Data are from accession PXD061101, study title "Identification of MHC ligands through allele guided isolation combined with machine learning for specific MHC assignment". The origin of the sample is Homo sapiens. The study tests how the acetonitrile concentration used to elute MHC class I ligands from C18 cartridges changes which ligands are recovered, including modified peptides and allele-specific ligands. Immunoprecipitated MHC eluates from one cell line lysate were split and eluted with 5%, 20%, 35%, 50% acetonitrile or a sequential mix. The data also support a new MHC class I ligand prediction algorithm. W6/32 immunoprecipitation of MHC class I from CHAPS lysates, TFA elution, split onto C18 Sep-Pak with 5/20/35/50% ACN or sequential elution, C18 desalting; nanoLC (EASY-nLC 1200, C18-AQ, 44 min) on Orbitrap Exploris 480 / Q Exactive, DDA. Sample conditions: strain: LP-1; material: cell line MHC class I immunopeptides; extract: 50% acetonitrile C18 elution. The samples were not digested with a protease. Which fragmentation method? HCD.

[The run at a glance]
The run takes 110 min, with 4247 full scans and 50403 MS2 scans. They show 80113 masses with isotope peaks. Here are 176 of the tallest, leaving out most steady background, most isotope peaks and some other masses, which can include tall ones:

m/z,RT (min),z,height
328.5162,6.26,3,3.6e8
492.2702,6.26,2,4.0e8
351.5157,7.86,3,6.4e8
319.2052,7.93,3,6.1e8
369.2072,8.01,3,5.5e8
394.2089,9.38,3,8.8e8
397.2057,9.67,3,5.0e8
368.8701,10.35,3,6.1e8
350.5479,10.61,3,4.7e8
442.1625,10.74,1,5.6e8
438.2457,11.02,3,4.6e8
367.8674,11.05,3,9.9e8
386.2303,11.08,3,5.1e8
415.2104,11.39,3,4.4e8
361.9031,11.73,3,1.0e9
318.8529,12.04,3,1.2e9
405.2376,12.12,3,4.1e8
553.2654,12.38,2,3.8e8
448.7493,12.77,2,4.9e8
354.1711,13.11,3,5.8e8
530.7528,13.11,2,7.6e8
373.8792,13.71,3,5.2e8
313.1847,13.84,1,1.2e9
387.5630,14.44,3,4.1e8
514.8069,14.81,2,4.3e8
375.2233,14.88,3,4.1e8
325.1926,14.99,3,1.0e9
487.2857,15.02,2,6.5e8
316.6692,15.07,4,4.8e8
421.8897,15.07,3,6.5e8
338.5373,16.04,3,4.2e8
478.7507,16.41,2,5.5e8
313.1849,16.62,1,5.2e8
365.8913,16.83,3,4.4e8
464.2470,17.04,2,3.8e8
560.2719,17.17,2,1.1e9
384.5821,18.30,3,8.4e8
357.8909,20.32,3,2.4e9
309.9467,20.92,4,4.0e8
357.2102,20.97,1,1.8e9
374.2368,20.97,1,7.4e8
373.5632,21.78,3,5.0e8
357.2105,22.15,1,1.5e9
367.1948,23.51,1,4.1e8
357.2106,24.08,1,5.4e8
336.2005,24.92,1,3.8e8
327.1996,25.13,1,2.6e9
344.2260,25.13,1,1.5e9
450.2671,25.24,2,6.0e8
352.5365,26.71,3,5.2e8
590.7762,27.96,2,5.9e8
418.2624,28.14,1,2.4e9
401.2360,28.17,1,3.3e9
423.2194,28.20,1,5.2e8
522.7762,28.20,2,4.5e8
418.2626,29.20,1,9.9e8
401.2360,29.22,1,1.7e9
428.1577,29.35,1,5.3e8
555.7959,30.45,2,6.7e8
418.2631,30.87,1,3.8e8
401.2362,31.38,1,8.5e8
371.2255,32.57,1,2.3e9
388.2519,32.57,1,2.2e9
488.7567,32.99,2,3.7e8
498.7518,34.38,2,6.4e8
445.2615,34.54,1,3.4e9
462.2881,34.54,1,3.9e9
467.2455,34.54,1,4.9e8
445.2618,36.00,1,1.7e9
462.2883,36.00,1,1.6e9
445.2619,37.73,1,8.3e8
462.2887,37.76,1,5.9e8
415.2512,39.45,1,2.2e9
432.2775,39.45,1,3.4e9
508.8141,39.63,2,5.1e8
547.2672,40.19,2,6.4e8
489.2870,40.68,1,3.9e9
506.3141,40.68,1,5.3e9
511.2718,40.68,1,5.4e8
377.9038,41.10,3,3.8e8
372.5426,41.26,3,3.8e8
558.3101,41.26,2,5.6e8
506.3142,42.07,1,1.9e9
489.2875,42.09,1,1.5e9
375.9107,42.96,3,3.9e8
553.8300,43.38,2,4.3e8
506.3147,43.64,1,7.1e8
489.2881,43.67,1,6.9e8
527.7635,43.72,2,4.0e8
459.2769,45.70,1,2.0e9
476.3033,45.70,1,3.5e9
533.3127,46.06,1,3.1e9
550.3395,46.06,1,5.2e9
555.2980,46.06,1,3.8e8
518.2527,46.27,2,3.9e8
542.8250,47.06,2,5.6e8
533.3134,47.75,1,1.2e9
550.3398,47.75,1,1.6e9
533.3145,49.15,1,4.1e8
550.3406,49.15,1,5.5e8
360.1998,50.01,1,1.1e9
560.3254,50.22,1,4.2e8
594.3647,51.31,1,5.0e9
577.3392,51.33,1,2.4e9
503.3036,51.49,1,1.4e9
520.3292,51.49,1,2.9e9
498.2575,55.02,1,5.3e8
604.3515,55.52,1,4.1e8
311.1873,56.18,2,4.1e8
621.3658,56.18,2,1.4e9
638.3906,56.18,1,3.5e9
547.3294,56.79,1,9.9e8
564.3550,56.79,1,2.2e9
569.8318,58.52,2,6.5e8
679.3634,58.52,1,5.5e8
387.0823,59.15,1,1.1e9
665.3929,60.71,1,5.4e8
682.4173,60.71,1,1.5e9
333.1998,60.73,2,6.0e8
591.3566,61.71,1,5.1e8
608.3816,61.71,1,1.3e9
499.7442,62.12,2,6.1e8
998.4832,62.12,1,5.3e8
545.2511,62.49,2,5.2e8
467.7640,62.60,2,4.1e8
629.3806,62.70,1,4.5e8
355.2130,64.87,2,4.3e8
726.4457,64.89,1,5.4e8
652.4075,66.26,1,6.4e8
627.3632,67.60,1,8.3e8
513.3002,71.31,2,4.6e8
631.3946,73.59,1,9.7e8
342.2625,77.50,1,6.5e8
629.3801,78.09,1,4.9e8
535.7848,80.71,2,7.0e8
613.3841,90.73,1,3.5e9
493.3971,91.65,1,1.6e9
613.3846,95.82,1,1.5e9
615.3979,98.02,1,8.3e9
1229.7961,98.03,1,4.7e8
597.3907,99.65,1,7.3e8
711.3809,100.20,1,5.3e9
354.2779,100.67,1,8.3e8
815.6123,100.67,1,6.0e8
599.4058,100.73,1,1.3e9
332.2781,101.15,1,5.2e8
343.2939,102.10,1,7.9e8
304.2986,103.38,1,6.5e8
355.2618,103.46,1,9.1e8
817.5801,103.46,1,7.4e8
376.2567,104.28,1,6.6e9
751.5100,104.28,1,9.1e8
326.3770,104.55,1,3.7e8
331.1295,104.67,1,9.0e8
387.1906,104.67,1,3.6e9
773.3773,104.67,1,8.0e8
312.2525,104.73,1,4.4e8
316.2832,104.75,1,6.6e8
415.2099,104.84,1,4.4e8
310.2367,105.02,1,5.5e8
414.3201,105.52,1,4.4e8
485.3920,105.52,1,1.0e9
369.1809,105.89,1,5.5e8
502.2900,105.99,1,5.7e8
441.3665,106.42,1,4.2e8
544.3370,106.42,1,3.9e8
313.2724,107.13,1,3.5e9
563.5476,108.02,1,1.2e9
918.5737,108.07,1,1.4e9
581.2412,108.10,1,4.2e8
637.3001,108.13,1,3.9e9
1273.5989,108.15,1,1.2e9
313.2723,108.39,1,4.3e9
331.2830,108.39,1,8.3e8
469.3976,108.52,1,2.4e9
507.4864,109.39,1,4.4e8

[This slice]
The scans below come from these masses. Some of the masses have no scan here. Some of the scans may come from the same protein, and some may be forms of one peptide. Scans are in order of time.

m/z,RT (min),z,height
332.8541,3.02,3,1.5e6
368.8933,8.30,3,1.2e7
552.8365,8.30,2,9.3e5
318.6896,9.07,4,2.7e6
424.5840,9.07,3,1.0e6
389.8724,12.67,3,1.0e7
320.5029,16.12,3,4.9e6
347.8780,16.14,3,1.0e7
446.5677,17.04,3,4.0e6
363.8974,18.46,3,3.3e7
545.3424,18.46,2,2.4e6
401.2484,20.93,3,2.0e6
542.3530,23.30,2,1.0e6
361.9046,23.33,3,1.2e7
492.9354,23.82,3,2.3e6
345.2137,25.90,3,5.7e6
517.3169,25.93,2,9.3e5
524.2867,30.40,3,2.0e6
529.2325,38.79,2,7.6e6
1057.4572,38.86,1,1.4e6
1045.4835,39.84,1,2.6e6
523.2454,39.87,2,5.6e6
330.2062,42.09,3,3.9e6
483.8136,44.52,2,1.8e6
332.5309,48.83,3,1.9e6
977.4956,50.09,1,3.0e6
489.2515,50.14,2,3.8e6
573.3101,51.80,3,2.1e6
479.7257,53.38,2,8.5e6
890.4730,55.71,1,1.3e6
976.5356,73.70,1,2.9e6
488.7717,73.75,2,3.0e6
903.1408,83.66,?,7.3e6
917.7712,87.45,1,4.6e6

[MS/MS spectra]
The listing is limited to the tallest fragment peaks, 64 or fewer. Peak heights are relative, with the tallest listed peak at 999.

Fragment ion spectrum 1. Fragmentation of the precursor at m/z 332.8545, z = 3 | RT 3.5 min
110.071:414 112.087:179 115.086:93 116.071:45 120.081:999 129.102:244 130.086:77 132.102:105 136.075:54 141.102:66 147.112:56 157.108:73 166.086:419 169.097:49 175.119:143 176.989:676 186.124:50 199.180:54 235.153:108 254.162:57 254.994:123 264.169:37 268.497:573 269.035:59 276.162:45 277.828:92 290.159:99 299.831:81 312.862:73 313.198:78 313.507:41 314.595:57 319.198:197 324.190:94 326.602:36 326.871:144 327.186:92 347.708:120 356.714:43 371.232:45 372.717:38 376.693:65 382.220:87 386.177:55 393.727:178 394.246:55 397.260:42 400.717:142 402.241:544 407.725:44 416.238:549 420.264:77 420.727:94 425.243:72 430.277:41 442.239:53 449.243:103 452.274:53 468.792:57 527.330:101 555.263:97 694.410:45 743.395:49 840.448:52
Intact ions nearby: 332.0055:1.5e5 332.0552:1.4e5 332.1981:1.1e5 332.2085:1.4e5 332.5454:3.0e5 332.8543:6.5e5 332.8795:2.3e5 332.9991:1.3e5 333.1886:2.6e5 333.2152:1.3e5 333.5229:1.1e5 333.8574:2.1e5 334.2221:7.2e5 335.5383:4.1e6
Candidate: RPAGVRGHF
Match confidence: secure, 99%
Annotated peaks:
166.086 y_1
743.395 y_7
840.448 y_8
420.727 y_8++
254.162 b_2
382.220 b_4
319.198 b_6++
694.410 b_7
347.708 b_7++
416.238 b_8++
407.725 b_8-NH3++
313.198 GVR internal
110.071 imm. H
112.087 imm. R-NH3
120.081 imm. F

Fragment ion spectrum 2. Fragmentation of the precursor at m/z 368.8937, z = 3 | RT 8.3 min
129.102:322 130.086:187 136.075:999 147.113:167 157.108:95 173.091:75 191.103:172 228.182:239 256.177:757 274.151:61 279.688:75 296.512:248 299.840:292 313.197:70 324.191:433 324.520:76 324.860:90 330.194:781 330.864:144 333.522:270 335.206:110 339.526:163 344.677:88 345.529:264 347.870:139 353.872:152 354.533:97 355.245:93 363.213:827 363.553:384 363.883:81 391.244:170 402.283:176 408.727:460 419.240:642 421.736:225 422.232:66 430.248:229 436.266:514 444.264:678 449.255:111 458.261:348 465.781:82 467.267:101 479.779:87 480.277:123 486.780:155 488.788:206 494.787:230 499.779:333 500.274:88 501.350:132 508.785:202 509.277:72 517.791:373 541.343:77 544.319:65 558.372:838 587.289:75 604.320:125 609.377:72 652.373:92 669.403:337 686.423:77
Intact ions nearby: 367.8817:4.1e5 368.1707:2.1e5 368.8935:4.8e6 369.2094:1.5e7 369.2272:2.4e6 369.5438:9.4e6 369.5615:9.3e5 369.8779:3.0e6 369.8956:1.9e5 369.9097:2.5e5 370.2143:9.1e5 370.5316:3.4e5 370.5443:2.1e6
Candidate: RVYQGVRVK
Match confidence: secure, 99%
Annotated peaks:
147.113 y_1
402.283 y_3
501.350 y_4
558.372 y_5
279.688 y_5++
686.423 y_6
256.177 b_2
419.240 b_3
274.151 b_4++
604.320 b_5
430.248 b_7++
479.779 b_8++
129.102 y_1-H2O
130.086 y_1-NH3
541.343 y_5-NH3
669.403 y_6-NH3
335.206 y_6-NH3++
587.289 b_5-NH3
421.736 b_7-NH3++
228.182 a_2
391.244 a_3
363.213 prec-NH3+++
313.197 GVR internal
355.245 VRV internal
136.075 imm. Y

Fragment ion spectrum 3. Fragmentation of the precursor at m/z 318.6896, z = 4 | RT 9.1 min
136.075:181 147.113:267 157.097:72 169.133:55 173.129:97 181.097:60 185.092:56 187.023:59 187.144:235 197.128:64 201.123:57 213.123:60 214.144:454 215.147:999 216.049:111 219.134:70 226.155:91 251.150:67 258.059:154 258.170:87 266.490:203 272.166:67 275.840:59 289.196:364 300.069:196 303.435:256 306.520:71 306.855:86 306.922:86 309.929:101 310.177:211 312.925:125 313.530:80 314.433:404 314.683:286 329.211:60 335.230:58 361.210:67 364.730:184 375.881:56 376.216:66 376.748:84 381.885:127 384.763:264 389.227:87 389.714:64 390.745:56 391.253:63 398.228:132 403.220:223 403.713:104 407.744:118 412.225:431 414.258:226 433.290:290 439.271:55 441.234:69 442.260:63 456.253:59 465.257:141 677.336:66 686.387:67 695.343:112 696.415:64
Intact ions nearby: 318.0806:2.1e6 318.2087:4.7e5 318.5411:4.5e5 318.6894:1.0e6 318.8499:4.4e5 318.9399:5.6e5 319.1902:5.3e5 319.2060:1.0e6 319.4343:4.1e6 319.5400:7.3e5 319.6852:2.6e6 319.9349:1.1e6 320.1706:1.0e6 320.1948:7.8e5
Candidate: KTIDKKTFYK
Match confidence: secure, 99%
Annotated peaks:
147.113 y_1
310.177 y_2
686.387 y_5
407.744 y_6++
272.166 y_6+++
465.257 y_7++
381.885 y_9+++
375.881 b_9+++
456.253 y_7-H2O++
213.123 b_2-NH3
441.234 b_4-NH3
314.433 prec-NH3++++
136.075 imm. Y
314.683 prec-NH3++++ isotope
376.216 b_9+++ isotope

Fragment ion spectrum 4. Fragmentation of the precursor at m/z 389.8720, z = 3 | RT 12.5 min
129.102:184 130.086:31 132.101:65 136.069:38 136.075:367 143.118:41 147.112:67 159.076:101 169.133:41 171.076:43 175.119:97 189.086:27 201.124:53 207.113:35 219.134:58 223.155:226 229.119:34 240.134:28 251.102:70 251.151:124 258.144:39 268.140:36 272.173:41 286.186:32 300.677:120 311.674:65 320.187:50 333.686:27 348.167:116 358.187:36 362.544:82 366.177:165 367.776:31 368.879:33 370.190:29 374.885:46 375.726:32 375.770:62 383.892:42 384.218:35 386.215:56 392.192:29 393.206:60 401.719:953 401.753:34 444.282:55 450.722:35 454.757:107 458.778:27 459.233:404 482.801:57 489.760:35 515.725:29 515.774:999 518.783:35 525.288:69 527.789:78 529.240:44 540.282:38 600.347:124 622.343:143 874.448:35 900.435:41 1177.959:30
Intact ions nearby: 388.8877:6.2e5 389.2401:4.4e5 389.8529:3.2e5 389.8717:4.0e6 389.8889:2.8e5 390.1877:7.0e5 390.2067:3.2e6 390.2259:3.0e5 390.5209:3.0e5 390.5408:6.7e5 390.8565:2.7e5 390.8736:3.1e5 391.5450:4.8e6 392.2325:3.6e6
Candidate: HLDYPRNPR
Match confidence: secure, 99%
Annotated peaks:
175.119 y_1
272.173 y_2
386.215 y_3
320.187 y_5++
401.719 y_6++
459.233 y_7++
515.774 y_8++
251.151 b_2
366.177 b_3
529.240 b_4
525.288 y_4-NH3
622.343 y_5-NH3
311.674 y_5-NH3++
393.206 y_6-NH3++
900.435 y_7-NH3
450.722 y_7-NH3++
348.167 b_3-H2O
223.155 a_2
201.124 LD-CO internal
229.119 LD internal
136.075 imm. Y

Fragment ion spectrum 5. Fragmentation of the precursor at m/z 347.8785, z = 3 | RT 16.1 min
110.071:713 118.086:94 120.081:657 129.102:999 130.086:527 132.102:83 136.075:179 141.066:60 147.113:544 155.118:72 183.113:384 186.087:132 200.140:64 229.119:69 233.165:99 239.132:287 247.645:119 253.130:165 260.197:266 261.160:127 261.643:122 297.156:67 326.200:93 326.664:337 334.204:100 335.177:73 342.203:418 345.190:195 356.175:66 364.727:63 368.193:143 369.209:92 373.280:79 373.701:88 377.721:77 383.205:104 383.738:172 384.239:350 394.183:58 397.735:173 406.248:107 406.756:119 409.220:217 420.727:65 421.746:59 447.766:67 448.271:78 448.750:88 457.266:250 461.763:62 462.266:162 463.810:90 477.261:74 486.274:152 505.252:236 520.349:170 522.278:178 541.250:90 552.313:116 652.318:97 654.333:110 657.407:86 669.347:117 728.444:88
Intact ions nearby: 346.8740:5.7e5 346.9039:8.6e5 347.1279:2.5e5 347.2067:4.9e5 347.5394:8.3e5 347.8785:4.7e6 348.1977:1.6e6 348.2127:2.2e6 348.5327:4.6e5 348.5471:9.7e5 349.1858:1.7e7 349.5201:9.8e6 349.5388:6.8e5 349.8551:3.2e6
Candidate: KANAHFILK
Match confidence: secure, 99%
Annotated peaks:
147.113 y_1
260.197 y_2
373.280 y_3
520.349 y_4
657.407 y_5
728.444 y_6
364.727 y_6++
421.746 y_7++
457.266 y_8++
200.140 b_2
522.278 b_5
261.643 b_5++
669.347 b_6
335.177 b_6++
129.102 y_1-H2O
130.086 y_1-NH3
448.750 y_8-NH3++
183.113 b_2-NH3
297.156 b_3-NH3
368.193 b_4-NH3
505.252 b_5-NH3
253.130 b_5-NH3++
652.318 b_6-NH3
326.664 b_6-NH3++
383.205 b_7-NH3++
342.203 prec-NH3+++
186.087 AN internal
233.165 FI-CO internal
261.160 FI internal
394.183 ANAH internal
110.071 imm. H
120.081 imm. F

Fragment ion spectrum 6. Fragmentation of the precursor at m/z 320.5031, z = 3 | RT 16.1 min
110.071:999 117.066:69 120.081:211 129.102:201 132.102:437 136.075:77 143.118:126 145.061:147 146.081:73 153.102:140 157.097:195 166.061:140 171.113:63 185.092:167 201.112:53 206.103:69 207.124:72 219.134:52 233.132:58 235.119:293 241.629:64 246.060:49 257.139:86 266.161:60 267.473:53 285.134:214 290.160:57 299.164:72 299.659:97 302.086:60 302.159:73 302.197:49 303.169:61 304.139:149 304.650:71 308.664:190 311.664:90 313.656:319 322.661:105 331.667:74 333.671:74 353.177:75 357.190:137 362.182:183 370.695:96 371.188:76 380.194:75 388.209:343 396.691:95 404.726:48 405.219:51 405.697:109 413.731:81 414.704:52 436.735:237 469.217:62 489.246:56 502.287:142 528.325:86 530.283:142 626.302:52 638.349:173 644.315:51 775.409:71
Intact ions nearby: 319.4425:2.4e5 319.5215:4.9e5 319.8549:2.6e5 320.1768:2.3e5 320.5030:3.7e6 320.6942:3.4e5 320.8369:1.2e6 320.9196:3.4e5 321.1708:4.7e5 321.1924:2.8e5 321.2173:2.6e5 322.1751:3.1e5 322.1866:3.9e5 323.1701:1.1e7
Candidate: SPHFKSGSL
Match confidence: secure, 99%
Annotated peaks:
132.102 y_1
219.134 y_2
638.349 y_6
775.409 y_7
388.209 y_7++
436.735 y_8++
185.092 b_2
469.217 b_4
299.164 b_5++
371.188 b_7++
414.704 b_8++
304.139 b_3-H2O
333.671 b_6-H2O++
362.182 b_7-H2O++
405.697 b_8-H2O++
157.097 a_2
117.066 SG-CO internal
145.061 SG internal
207.124 PH-CO internal
235.119 PH internal
257.139 HF-CO internal
285.134 HF internal
110.071 imm. H
120.081 imm. F

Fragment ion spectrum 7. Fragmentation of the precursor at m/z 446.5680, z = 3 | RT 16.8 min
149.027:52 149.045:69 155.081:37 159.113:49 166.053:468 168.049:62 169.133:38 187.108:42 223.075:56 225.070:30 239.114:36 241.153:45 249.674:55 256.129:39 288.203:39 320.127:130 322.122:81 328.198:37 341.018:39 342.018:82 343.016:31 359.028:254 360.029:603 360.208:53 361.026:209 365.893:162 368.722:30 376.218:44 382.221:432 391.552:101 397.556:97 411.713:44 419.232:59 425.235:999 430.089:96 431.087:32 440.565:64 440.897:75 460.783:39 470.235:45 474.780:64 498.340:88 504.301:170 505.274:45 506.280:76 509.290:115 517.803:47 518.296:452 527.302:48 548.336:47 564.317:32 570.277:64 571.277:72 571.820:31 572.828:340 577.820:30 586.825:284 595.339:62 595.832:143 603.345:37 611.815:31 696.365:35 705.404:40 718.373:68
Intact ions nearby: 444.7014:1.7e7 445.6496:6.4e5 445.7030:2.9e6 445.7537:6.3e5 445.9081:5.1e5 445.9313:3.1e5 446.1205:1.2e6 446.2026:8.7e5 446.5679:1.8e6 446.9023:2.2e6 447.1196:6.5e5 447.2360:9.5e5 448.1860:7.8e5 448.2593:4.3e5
Candidate: APRRPWLASHM(+15.99)
Match confidence: probable, 90%
Annotated peaks:
166.053 y_1
241.153 b_4++
474.780 b_8++
518.296 b_9++
586.825 b_10++
239.114 y_2-CH4SO
509.290 b_9-H2O++
577.820 b_10-H2O++
425.235 prec-CH4SO+++
440.565 prec-H2O+++
440.897 prec-NH3+++

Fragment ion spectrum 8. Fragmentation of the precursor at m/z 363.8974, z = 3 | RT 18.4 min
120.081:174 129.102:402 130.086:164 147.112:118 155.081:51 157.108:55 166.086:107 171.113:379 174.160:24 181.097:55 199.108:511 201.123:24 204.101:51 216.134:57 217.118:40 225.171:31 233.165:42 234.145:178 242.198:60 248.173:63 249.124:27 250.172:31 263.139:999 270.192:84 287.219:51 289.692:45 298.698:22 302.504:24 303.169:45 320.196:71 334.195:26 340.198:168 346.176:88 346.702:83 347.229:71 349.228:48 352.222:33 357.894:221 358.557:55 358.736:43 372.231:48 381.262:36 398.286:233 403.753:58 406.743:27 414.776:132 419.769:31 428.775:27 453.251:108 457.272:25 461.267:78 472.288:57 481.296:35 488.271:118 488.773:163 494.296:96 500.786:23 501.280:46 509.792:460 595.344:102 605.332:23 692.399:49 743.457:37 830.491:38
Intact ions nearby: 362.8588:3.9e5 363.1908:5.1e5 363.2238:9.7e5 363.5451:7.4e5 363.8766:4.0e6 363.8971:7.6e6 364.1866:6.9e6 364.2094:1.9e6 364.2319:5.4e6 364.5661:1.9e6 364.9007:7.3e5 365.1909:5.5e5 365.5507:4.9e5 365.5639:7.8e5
Candidate: RLKPTFISK
Match confidence: secure, 99%
Annotated peaks:
147.112 y_1
234.145 y_2
347.229 y_3
494.296 y_4
595.344 y_5
692.399 y_6
346.702 y_6++
270.192 b_2
398.286 b_3
248.173 b_4++
298.698 b_5++
743.457 b_6
372.231 b_6++
428.775 b_7++
472.288 b_8++
129.102 y_1-H2O
130.086 y_1-NH3
216.134 y_2-H2O
217.118 y_2-NH3
381.262 b_3-NH3
289.692 b_5-H2O++
419.769 b_7-H2O++
242.198 a_2
357.894 prec-H2O+++
346.176 PTF internal
120.081 imm. F

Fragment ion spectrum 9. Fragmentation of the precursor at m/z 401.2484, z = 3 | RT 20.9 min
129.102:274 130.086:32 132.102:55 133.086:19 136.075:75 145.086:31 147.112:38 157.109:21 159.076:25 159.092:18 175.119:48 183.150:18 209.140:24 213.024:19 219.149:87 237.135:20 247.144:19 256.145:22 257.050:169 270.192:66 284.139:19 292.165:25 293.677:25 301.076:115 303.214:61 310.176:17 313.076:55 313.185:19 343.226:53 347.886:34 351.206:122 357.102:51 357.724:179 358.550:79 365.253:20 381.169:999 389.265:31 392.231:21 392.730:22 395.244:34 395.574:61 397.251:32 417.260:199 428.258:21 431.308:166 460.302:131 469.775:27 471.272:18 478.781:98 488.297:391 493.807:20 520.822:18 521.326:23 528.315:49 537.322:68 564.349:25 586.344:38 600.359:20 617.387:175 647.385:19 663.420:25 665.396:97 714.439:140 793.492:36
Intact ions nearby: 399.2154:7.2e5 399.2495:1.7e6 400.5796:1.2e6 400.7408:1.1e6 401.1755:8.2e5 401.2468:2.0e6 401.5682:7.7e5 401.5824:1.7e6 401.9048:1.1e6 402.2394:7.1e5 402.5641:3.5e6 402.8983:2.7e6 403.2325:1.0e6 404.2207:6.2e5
Candidate: RLFAPWKRK
Match confidence: secure, 99%
Annotated peaks:
147.112 y_1
303.214 y_2
431.308 y_3
617.387 y_4
714.439 y_5
357.724 y_5++
270.192 b_2
417.260 b_3
488.297 b_4
528.315 b_8++
129.102 y_1-H2O
130.086 y_1-NH3
600.359 y_4-NH3
471.272 b_4-NH3
389.265 a_3
460.302 a_4
395.244 prec-H2O+++
395.574 prec-NH3+++
159.092 imm. W

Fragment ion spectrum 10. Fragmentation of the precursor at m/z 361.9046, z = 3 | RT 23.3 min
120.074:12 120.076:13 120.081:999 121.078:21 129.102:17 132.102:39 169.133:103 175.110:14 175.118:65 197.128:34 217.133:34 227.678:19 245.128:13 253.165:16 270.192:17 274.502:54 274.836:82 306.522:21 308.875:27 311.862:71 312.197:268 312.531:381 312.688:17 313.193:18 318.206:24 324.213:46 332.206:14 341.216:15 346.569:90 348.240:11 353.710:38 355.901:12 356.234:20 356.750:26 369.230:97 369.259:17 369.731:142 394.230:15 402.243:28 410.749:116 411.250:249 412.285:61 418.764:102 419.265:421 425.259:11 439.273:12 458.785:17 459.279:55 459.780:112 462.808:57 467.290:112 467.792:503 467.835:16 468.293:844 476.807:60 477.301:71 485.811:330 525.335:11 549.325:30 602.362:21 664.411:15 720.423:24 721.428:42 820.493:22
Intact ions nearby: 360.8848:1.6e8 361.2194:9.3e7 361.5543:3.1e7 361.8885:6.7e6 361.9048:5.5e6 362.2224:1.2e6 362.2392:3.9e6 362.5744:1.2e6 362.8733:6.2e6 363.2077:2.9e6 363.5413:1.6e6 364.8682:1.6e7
Candidate: IRVLGRKEL
Match confidence: secure, 99%
Annotated peaks:
132.102 y_1
602.362 y_5
485.811 y_8++
324.213 y_8+++
270.192 b_2
369.259 b_3
348.240 b_6++
412.285 b_7++
476.807 b_8++
477.301 y_8-NH3++
253.165 b_2-NH3
468.293 b_8-NH3++
355.901 prec-H2O+++

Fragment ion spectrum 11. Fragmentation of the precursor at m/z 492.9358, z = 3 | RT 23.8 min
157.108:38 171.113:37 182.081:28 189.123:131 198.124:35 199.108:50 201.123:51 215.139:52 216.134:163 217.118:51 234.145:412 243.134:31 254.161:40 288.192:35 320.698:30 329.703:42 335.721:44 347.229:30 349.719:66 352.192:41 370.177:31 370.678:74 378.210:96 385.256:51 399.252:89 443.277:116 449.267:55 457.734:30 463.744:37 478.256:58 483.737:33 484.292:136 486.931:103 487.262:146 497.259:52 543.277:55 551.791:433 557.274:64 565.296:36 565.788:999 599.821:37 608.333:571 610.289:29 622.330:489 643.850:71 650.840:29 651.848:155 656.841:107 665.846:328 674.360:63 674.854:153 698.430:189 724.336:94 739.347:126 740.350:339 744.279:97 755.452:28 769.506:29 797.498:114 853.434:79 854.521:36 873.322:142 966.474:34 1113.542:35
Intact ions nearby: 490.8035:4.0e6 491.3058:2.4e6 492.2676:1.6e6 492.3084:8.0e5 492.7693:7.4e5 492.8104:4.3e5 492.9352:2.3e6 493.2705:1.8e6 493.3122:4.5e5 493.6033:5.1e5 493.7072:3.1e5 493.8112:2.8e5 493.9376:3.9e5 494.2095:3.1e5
Candidate: RVLDRDGNGFISK
Match confidence: secure, 99%
Annotated peaks:
234.145 y_2
347.229 y_3
497.259 y_9++
484.292 b_4
320.698 b_5++
378.210 b_6++
463.744 b_8++
565.788 b_10++
622.330 b_11++
665.846 b_12++
216.134 y_2-H2O
217.118 y_2-NH3
651.848 y_12-H2O++
966.474 b_9-NH3
483.737 b_9-NH3++
1113.542 b_10-NH3
557.274 b_10-NH3++
656.841 b_12-H2O++
486.931 prec-H2O+++
487.262 prec-NH3+++
201.123 IS internal

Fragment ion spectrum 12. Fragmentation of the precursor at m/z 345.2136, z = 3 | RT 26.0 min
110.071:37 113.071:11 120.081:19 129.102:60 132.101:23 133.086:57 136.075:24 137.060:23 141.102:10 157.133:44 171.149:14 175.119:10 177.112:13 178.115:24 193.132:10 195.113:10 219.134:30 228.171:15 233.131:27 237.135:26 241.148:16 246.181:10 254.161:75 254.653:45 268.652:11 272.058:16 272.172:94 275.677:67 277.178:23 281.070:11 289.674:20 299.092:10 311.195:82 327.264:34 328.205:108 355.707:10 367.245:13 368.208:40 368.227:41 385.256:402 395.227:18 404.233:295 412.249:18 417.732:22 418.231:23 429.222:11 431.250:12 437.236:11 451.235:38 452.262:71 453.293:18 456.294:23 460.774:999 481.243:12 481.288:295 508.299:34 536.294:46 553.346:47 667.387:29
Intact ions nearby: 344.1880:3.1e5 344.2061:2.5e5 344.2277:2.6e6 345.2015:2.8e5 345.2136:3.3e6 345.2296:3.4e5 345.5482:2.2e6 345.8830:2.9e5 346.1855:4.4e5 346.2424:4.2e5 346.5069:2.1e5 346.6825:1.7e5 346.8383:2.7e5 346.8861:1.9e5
Candidate: IPRNPAPRL
Match confidence: secure, 99%
Annotated peaks:
132.101 y_1
385.256 y_3
193.132 y_3++
456.294 y_4
553.346 y_5
277.178 y_5++
667.387 y_6
412.249 y_7++
460.774 y_8++
367.245 b_3
481.288 b_4
241.148 b_4++
289.674 b_5++
368.227 y_3-NH3
452.262 y_8-NH3++
175.119 b_3-H2O++
453.293 a_4
254.161 PR internal
536.294 PRNPA internal

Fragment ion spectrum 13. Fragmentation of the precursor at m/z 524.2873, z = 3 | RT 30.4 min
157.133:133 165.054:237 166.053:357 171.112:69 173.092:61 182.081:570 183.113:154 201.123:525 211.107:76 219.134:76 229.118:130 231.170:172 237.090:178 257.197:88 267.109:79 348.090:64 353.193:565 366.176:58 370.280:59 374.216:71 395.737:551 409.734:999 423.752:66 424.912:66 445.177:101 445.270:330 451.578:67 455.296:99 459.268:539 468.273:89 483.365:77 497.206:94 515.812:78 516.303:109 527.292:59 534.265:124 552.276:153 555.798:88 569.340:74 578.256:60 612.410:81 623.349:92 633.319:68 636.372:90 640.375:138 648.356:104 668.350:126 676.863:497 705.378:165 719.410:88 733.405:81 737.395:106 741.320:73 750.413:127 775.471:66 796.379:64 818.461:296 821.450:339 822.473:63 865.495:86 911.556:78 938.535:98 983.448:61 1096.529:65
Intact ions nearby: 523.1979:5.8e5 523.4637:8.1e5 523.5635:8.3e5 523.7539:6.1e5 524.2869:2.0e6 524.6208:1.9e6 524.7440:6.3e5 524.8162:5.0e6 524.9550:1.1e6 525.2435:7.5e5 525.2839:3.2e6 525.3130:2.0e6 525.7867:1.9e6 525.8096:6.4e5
Candidate: KKLIEYYKNGDLS
Match confidence: secure, 99%
Annotated peaks:
219.134 y_2
633.319 y_6
796.379 y_7
257.197 b_2
370.280 b_3
483.365 b_4
612.410 b_5
775.471 b_6
938.535 b_7
676.863 b_11++
733.405 b_12++
201.123 y_2-H2O
668.350 b_11-NH3++

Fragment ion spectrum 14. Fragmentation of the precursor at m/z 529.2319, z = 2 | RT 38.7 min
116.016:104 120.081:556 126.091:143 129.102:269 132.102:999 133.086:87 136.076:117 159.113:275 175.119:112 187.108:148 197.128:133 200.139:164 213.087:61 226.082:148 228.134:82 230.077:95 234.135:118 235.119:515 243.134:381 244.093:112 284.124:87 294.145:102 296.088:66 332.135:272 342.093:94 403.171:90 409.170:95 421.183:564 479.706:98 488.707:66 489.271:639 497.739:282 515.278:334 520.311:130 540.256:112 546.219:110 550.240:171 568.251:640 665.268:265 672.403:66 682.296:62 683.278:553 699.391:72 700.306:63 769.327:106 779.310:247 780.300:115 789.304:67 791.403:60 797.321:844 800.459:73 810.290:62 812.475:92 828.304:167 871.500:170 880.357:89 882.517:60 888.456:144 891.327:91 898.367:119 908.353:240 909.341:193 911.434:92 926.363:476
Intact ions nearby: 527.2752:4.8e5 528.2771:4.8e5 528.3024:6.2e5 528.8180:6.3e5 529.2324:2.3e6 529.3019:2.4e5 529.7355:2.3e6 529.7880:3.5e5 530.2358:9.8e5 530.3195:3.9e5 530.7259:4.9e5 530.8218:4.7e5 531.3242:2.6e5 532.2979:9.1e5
Candidate: HPDAFDNEL
Match confidence: secure, 99%
Annotated peaks:
132.102 y_1
235.119 b_2
421.183 b_4
568.251 b_5
683.278 b_6
797.321 b_7
926.363 b_8
243.134 y_2-H2O
332.135 b_3-H2O
403.171 b_4-H2O
550.240 b_5-H2O
665.268 b_6-H2O
779.310 b_7-H2O
780.300 b_7-NH3
908.353 b_8-H2O
909.341 b_8-NH3
540.256 a_5
769.327 a_7
898.367 a_8
213.087 PD internal
226.082 NE-H2O internal
230.077 DN internal
244.093 NE internal
284.124 PDA internal
546.219 PDAFD internal
120.081 imm. F

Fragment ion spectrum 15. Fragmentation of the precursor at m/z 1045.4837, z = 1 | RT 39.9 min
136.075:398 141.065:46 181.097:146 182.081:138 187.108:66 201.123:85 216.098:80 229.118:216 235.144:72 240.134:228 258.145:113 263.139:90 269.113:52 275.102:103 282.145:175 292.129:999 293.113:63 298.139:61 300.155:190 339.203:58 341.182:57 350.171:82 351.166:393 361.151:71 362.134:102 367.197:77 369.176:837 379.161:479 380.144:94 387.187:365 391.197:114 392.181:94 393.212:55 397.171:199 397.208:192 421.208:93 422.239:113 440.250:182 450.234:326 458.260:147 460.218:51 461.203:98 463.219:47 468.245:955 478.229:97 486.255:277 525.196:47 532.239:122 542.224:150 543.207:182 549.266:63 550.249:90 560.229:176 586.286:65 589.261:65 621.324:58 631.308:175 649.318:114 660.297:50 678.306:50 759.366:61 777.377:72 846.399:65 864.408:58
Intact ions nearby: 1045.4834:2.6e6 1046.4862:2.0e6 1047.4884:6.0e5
Candidate: EVASVYQSY
Match confidence: secure, 99%
Annotated peaks:
182.081 y_1
269.113 y_2
397.171 y_3
560.229 y_4
229.118 b_2
300.155 b_3
387.187 b_4
486.255 b_5
649.318 b_6
777.377 b_7
864.408 b_8
379.161 y_3-H2O
542.224 y_4-H2O
543.207 y_4-NH3
369.176 b_4-H2O
468.245 b_5-H2O
631.308 b_6-H2O
759.366 b_7-H2O
846.399 b_8-H2O
201.123 a_2
458.260 a_5
621.324 a_6
187.108 SV internal
216.098 QS internal
235.144 VY-CO internal
240.134 VAS-H2O internal
258.145 VAS internal
263.139 VY internal
292.129 YQ internal
350.171 SVY internal
391.197 VYQ internal
421.208 ASVY internal
478.229 SVYQ internal
136.075 imm. Y

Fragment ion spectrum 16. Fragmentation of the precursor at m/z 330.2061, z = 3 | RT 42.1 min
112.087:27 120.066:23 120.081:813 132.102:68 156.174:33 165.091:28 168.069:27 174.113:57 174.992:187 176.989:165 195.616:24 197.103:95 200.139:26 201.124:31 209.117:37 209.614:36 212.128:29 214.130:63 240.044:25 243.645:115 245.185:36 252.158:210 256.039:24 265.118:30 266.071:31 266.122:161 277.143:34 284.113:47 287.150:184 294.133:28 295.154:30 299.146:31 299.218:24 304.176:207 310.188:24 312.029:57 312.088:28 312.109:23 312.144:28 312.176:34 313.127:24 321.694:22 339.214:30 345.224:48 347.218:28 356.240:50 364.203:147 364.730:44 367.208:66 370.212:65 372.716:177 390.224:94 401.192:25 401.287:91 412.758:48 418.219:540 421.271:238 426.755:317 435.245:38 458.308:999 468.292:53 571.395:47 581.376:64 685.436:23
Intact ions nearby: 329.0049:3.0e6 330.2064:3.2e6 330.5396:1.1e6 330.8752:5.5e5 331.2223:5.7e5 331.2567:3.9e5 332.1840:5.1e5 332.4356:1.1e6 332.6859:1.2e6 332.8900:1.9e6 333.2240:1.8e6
Candidate: FRNIGRIL
Match confidence: secure, 99%
Annotated peaks:
132.102 y_1
245.185 y_2
401.287 y_3
458.308 y_4
571.395 y_5
685.436 y_6
421.271 y_7++
304.176 b_2
418.219 b_3
209.614 b_3++
372.716 b_6++
412.758 y_7-NH3++
287.150 b_2-NH3
401.192 b_3-NH3
364.203 b_6-NH3++
390.224 a_3
214.130 GR internal
112.087 imm. R-NH3
120.081 imm. F

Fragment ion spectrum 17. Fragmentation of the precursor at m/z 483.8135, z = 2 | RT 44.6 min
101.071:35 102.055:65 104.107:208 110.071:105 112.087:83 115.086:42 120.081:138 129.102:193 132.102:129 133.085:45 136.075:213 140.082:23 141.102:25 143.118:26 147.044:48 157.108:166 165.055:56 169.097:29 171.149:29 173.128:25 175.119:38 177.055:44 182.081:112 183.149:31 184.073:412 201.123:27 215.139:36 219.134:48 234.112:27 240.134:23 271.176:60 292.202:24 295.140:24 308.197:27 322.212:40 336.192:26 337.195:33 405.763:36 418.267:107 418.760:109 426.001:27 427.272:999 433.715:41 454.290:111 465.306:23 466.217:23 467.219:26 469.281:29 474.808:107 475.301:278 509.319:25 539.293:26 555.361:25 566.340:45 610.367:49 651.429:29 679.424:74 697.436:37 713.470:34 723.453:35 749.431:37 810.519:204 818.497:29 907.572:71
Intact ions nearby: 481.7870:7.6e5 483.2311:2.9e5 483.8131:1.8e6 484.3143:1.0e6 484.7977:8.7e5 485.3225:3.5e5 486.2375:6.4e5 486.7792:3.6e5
Candidate: RPAALGLRL
Match confidence: probable, 95%
Annotated peaks:
132.102 y_1
713.470 y_7
810.519 y_8
405.763 y_8++
509.319 b_5
566.340 b_6
679.424 b_7
418.267 b_8++
271.176 y_2-NH3
818.497 b_8-NH3
651.429 a_7
474.808 prec-H2O++
475.301 prec-NH3++
240.134 PAA internal
112.087 imm. R-NH3

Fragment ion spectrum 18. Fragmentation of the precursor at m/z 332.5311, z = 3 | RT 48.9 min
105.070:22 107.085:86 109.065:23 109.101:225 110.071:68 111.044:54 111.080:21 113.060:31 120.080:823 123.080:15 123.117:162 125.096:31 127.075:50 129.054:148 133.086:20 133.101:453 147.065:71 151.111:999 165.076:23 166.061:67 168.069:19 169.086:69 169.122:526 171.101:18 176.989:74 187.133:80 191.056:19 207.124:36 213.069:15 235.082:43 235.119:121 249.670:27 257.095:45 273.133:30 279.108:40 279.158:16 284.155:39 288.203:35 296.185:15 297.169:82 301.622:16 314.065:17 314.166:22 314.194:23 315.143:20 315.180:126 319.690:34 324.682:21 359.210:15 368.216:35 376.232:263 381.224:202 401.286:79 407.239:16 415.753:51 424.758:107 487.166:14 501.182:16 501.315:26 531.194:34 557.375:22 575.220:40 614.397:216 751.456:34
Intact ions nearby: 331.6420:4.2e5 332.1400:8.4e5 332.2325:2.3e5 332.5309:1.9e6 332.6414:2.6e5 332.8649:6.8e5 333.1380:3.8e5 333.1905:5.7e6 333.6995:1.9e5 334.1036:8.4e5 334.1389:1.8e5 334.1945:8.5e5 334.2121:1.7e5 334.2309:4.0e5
Candidate: FPHGGVLRL
Match confidence: secure, 99%
Annotated peaks:
288.203 y_2
401.286 y_3
557.375 y_5
614.397 y_6
751.456 y_7
376.232 y_7++
424.758 y_8++
110.071 imm. H
120.080 imm. F

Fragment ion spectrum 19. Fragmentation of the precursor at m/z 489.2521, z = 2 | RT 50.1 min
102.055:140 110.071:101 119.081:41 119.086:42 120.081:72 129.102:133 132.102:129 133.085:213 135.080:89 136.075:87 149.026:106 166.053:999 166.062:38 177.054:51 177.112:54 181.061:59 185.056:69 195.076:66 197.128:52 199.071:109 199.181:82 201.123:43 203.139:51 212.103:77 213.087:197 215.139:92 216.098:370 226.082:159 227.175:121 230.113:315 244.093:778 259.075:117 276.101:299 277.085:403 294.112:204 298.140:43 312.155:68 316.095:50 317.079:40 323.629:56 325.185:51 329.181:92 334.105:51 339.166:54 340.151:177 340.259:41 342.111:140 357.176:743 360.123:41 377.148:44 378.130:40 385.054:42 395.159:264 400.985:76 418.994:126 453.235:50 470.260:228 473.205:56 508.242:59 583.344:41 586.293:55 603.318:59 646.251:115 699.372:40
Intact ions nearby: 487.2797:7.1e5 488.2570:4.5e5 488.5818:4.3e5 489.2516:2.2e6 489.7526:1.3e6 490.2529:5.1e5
Candidate: NELLLTQM(+15.99)
Match confidence: secure, 99%
Annotated peaks:
166.053 y_1
294.112 y_2
395.159 y_3
508.242 y_4
244.093 b_2
357.176 b_3
470.260 b_4
583.344 b_5
230.113 y_2-CH4SO
276.101 y_2-H2O
277.085 y_2-NH3
377.148 y_3-H2O
378.130 y_3-NH3
603.318 y_5-H2O
226.082 b_2-H2O
339.166 b_3-H2O
340.151 b_3-NH3
453.235 b_4-NH3
216.098 a_2
329.181 a_3
197.128 LT-H2O internal
199.181 LL-CO internal
215.139 LT internal
227.175 LL internal
340.259 LLL internal
102.055 imm. E

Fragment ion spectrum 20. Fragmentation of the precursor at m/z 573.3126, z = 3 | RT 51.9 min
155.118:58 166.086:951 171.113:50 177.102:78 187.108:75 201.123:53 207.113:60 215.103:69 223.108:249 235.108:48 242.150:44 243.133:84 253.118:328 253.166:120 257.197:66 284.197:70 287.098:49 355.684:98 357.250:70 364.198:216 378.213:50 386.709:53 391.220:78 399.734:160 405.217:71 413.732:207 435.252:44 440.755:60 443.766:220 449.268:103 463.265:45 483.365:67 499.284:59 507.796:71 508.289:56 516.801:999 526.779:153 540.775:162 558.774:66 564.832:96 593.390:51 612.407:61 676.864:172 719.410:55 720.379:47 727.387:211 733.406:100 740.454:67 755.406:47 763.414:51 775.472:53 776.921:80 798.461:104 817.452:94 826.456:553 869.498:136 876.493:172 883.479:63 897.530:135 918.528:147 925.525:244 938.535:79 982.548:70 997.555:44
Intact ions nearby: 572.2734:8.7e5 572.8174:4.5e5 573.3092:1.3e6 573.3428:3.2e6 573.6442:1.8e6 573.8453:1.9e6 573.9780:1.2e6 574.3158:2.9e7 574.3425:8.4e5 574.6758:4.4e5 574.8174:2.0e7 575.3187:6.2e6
Compared with scan 13, the neutral mass is about 147.08 Da heavier. Recurring here: that scan's b_2, b_4, b_5, b_6, b_7, b_11++ and b_12++.
Candidate: KKLIEYYKNGDLSF
Match confidence: secure, 99%
Annotated peaks:
166.086 y_1
253.118 y_2
257.197 b_2
483.365 b_4
612.407 b_5
775.472 b_6
938.535 b_7
676.864 b_11++
733.406 b_12++
776.921 b_13++
235.108 y_2-H2O
287.098 NGD internal

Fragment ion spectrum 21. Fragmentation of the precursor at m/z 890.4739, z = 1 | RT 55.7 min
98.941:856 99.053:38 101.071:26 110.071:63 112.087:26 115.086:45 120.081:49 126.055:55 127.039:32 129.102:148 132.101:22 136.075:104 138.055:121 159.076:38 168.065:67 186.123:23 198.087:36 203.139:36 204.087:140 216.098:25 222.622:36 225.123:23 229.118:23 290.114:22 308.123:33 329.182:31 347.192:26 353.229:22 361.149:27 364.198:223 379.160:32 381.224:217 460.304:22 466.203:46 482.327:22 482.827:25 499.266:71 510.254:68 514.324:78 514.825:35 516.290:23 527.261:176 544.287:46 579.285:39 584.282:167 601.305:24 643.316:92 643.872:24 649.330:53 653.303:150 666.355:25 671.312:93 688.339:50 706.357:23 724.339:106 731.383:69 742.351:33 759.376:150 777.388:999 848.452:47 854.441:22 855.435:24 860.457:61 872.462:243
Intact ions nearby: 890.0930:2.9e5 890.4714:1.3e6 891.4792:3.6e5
Candidate: (-17.03)-QLRYGSAL
Match confidence: secure, 99%
Annotated peaks:
132.101 y_1
203.139 y_2
347.192 y_4
510.254 y_5
666.355 y_6
225.123 b_2
381.224 b_3
544.287 b_4
601.305 b_5
688.339 b_6
759.376 b_7
329.182 y_4-H2O
649.330 y_6-NH3
527.261 b_4-NH3
584.282 b_5-NH3
671.312 b_6-NH3
742.351 b_7-NH3
353.229 a_3
516.290 a_4
731.383 a_7
872.462 prec-H2O
198.087 GSA-H2O internal
216.098 GSA internal
290.114 YGS-H2O internal
308.123 YGS internal
379.160 YGSA internal
101.071 imm. Q
112.087 imm. R-NH3
136.075 imm. Y

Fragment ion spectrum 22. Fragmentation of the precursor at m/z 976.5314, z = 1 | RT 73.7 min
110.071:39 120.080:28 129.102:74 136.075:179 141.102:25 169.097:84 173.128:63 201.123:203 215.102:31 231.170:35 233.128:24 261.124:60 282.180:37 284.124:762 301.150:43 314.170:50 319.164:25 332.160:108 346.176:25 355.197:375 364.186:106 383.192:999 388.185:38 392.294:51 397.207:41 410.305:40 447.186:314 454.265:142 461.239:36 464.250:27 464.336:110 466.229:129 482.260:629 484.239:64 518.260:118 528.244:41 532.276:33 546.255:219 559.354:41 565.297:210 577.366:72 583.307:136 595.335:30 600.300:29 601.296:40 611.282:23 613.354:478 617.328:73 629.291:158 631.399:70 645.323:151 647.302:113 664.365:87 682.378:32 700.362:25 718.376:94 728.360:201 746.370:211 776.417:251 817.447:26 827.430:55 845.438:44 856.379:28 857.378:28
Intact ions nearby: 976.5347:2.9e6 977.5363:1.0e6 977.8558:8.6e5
Candidate: TVYPADVVL
Match confidence: secure, 99%
Annotated peaks:
231.170 y_2
613.354 y_6
776.417 y_7
201.123 b_2
364.186 b_3
461.239 b_4
532.276 b_5
647.302 b_6
746.370 b_7
845.438 b_8
629.291 b_6-H2O
728.360 b_7-H2O
827.430 b_8-H2O
173.128 a_2
718.376 a_7
817.447 a_8
284.124 PAD internal
314.170 DVV internal
332.160 YPA internal
383.192 PADV internal
447.186 YPAD internal
482.260 PADVV internal
136.075 imm. Y

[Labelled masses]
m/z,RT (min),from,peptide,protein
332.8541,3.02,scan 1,RPAGVRGHF,FTSJ3
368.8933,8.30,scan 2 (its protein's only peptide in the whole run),RVYQGVRVK,POU2AF2 (rests on one peptide)
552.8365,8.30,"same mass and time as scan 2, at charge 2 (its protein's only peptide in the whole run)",RVYQGVRVK,POU2AF2 (rests on one peptide)
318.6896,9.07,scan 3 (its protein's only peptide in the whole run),KTIDKKTFYK,TAF7 (rests on one peptide)
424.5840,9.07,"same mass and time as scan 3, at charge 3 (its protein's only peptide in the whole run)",KTIDKKTFYK,TAF7 (rests on one peptide)
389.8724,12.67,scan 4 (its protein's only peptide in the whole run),HLDYPRNPR,MAN2A1 (rests on one peptide)
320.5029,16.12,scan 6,SPHFKSGSL,AGL
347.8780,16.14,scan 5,KANAHFILK,UBR5
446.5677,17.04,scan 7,APRRPWLASHM(+15.99),TMC6
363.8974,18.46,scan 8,RLKPTFISK,CRLS1
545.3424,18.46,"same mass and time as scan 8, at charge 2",RLKPTFISK,CRLS1
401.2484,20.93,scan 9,RLFAPWKRK,ELP2
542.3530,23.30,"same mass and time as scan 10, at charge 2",IRVLGRKEL,FTSJ3
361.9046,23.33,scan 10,IRVLGRKEL,FTSJ3
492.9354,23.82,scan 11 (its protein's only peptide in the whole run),RVLDRDGNGFISK,CALN1 (rests on one peptide)
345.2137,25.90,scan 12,IPRNPAPRL,TNIK
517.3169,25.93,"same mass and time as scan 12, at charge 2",IPRNPAPRL,TNIK
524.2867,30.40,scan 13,KKLIEYYKNGDLS,GNPDA1
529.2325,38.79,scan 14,HPDAFDNEL,UCK2
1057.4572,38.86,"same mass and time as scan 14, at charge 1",HPDAFDNEL,UCK2
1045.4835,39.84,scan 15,EVASVYQSY,MAVS
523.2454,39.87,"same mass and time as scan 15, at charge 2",EVASVYQSY,MAVS
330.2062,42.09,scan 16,FRNIGRIL,UBR5
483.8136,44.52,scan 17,RPAALGLRL,CRLS1
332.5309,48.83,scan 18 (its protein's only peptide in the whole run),FPHGGVLRL,CUL9 (rests on one peptide)
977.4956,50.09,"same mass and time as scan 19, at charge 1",NELLLTQM(+15.99),XPO5
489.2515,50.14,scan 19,NELLLTQM(+15.99),XPO5
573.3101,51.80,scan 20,KKLIEYYKNGDLSF,GNPDA1
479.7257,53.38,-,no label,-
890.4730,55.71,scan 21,(-17.03)-QLRYGSAL,UBR5
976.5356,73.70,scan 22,TVYPADVVL,UCK2
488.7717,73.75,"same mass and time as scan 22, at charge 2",TVYPADVVL,UCK2
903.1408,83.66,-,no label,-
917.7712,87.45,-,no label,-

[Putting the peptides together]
- Scans 1 and 10: 2 peptides of pre-rRNA 2'-O-ribose RNA methyltransferase FTSJ3 (FTSJ3, Q8IY81). These scans cover residues 297-305 and 813-821 of its 847 residues.
- Scans 5, 16 and 21: 3 peptides of E3 ubiquitin-protein ligase UBR5 (UBR5, O95071). These scans cover residues 1082-1090, 1852-1859 and 2529-2536 of its 2799 residues.
- Scans 8 and 17: 2 peptides of Cardiolipin synthase (CMP-forming) (CRLS1, Q9UJA2). These scans cover residues 52-60 and 235-243 of its 301 residues.
- Scans 13 and 20: 2 peptides of Glucosamine-6-phosphate deaminase 1 (GNPDA1, P46926). These scans cover residues 50-63 of its 289 residues.
- Scans 14 and 22: 2 peptides of Uridine-cytidine kinase 2 (UCK2, Q9BZX2). These scans cover residues 85-93 and 125-133 of its 261 residues.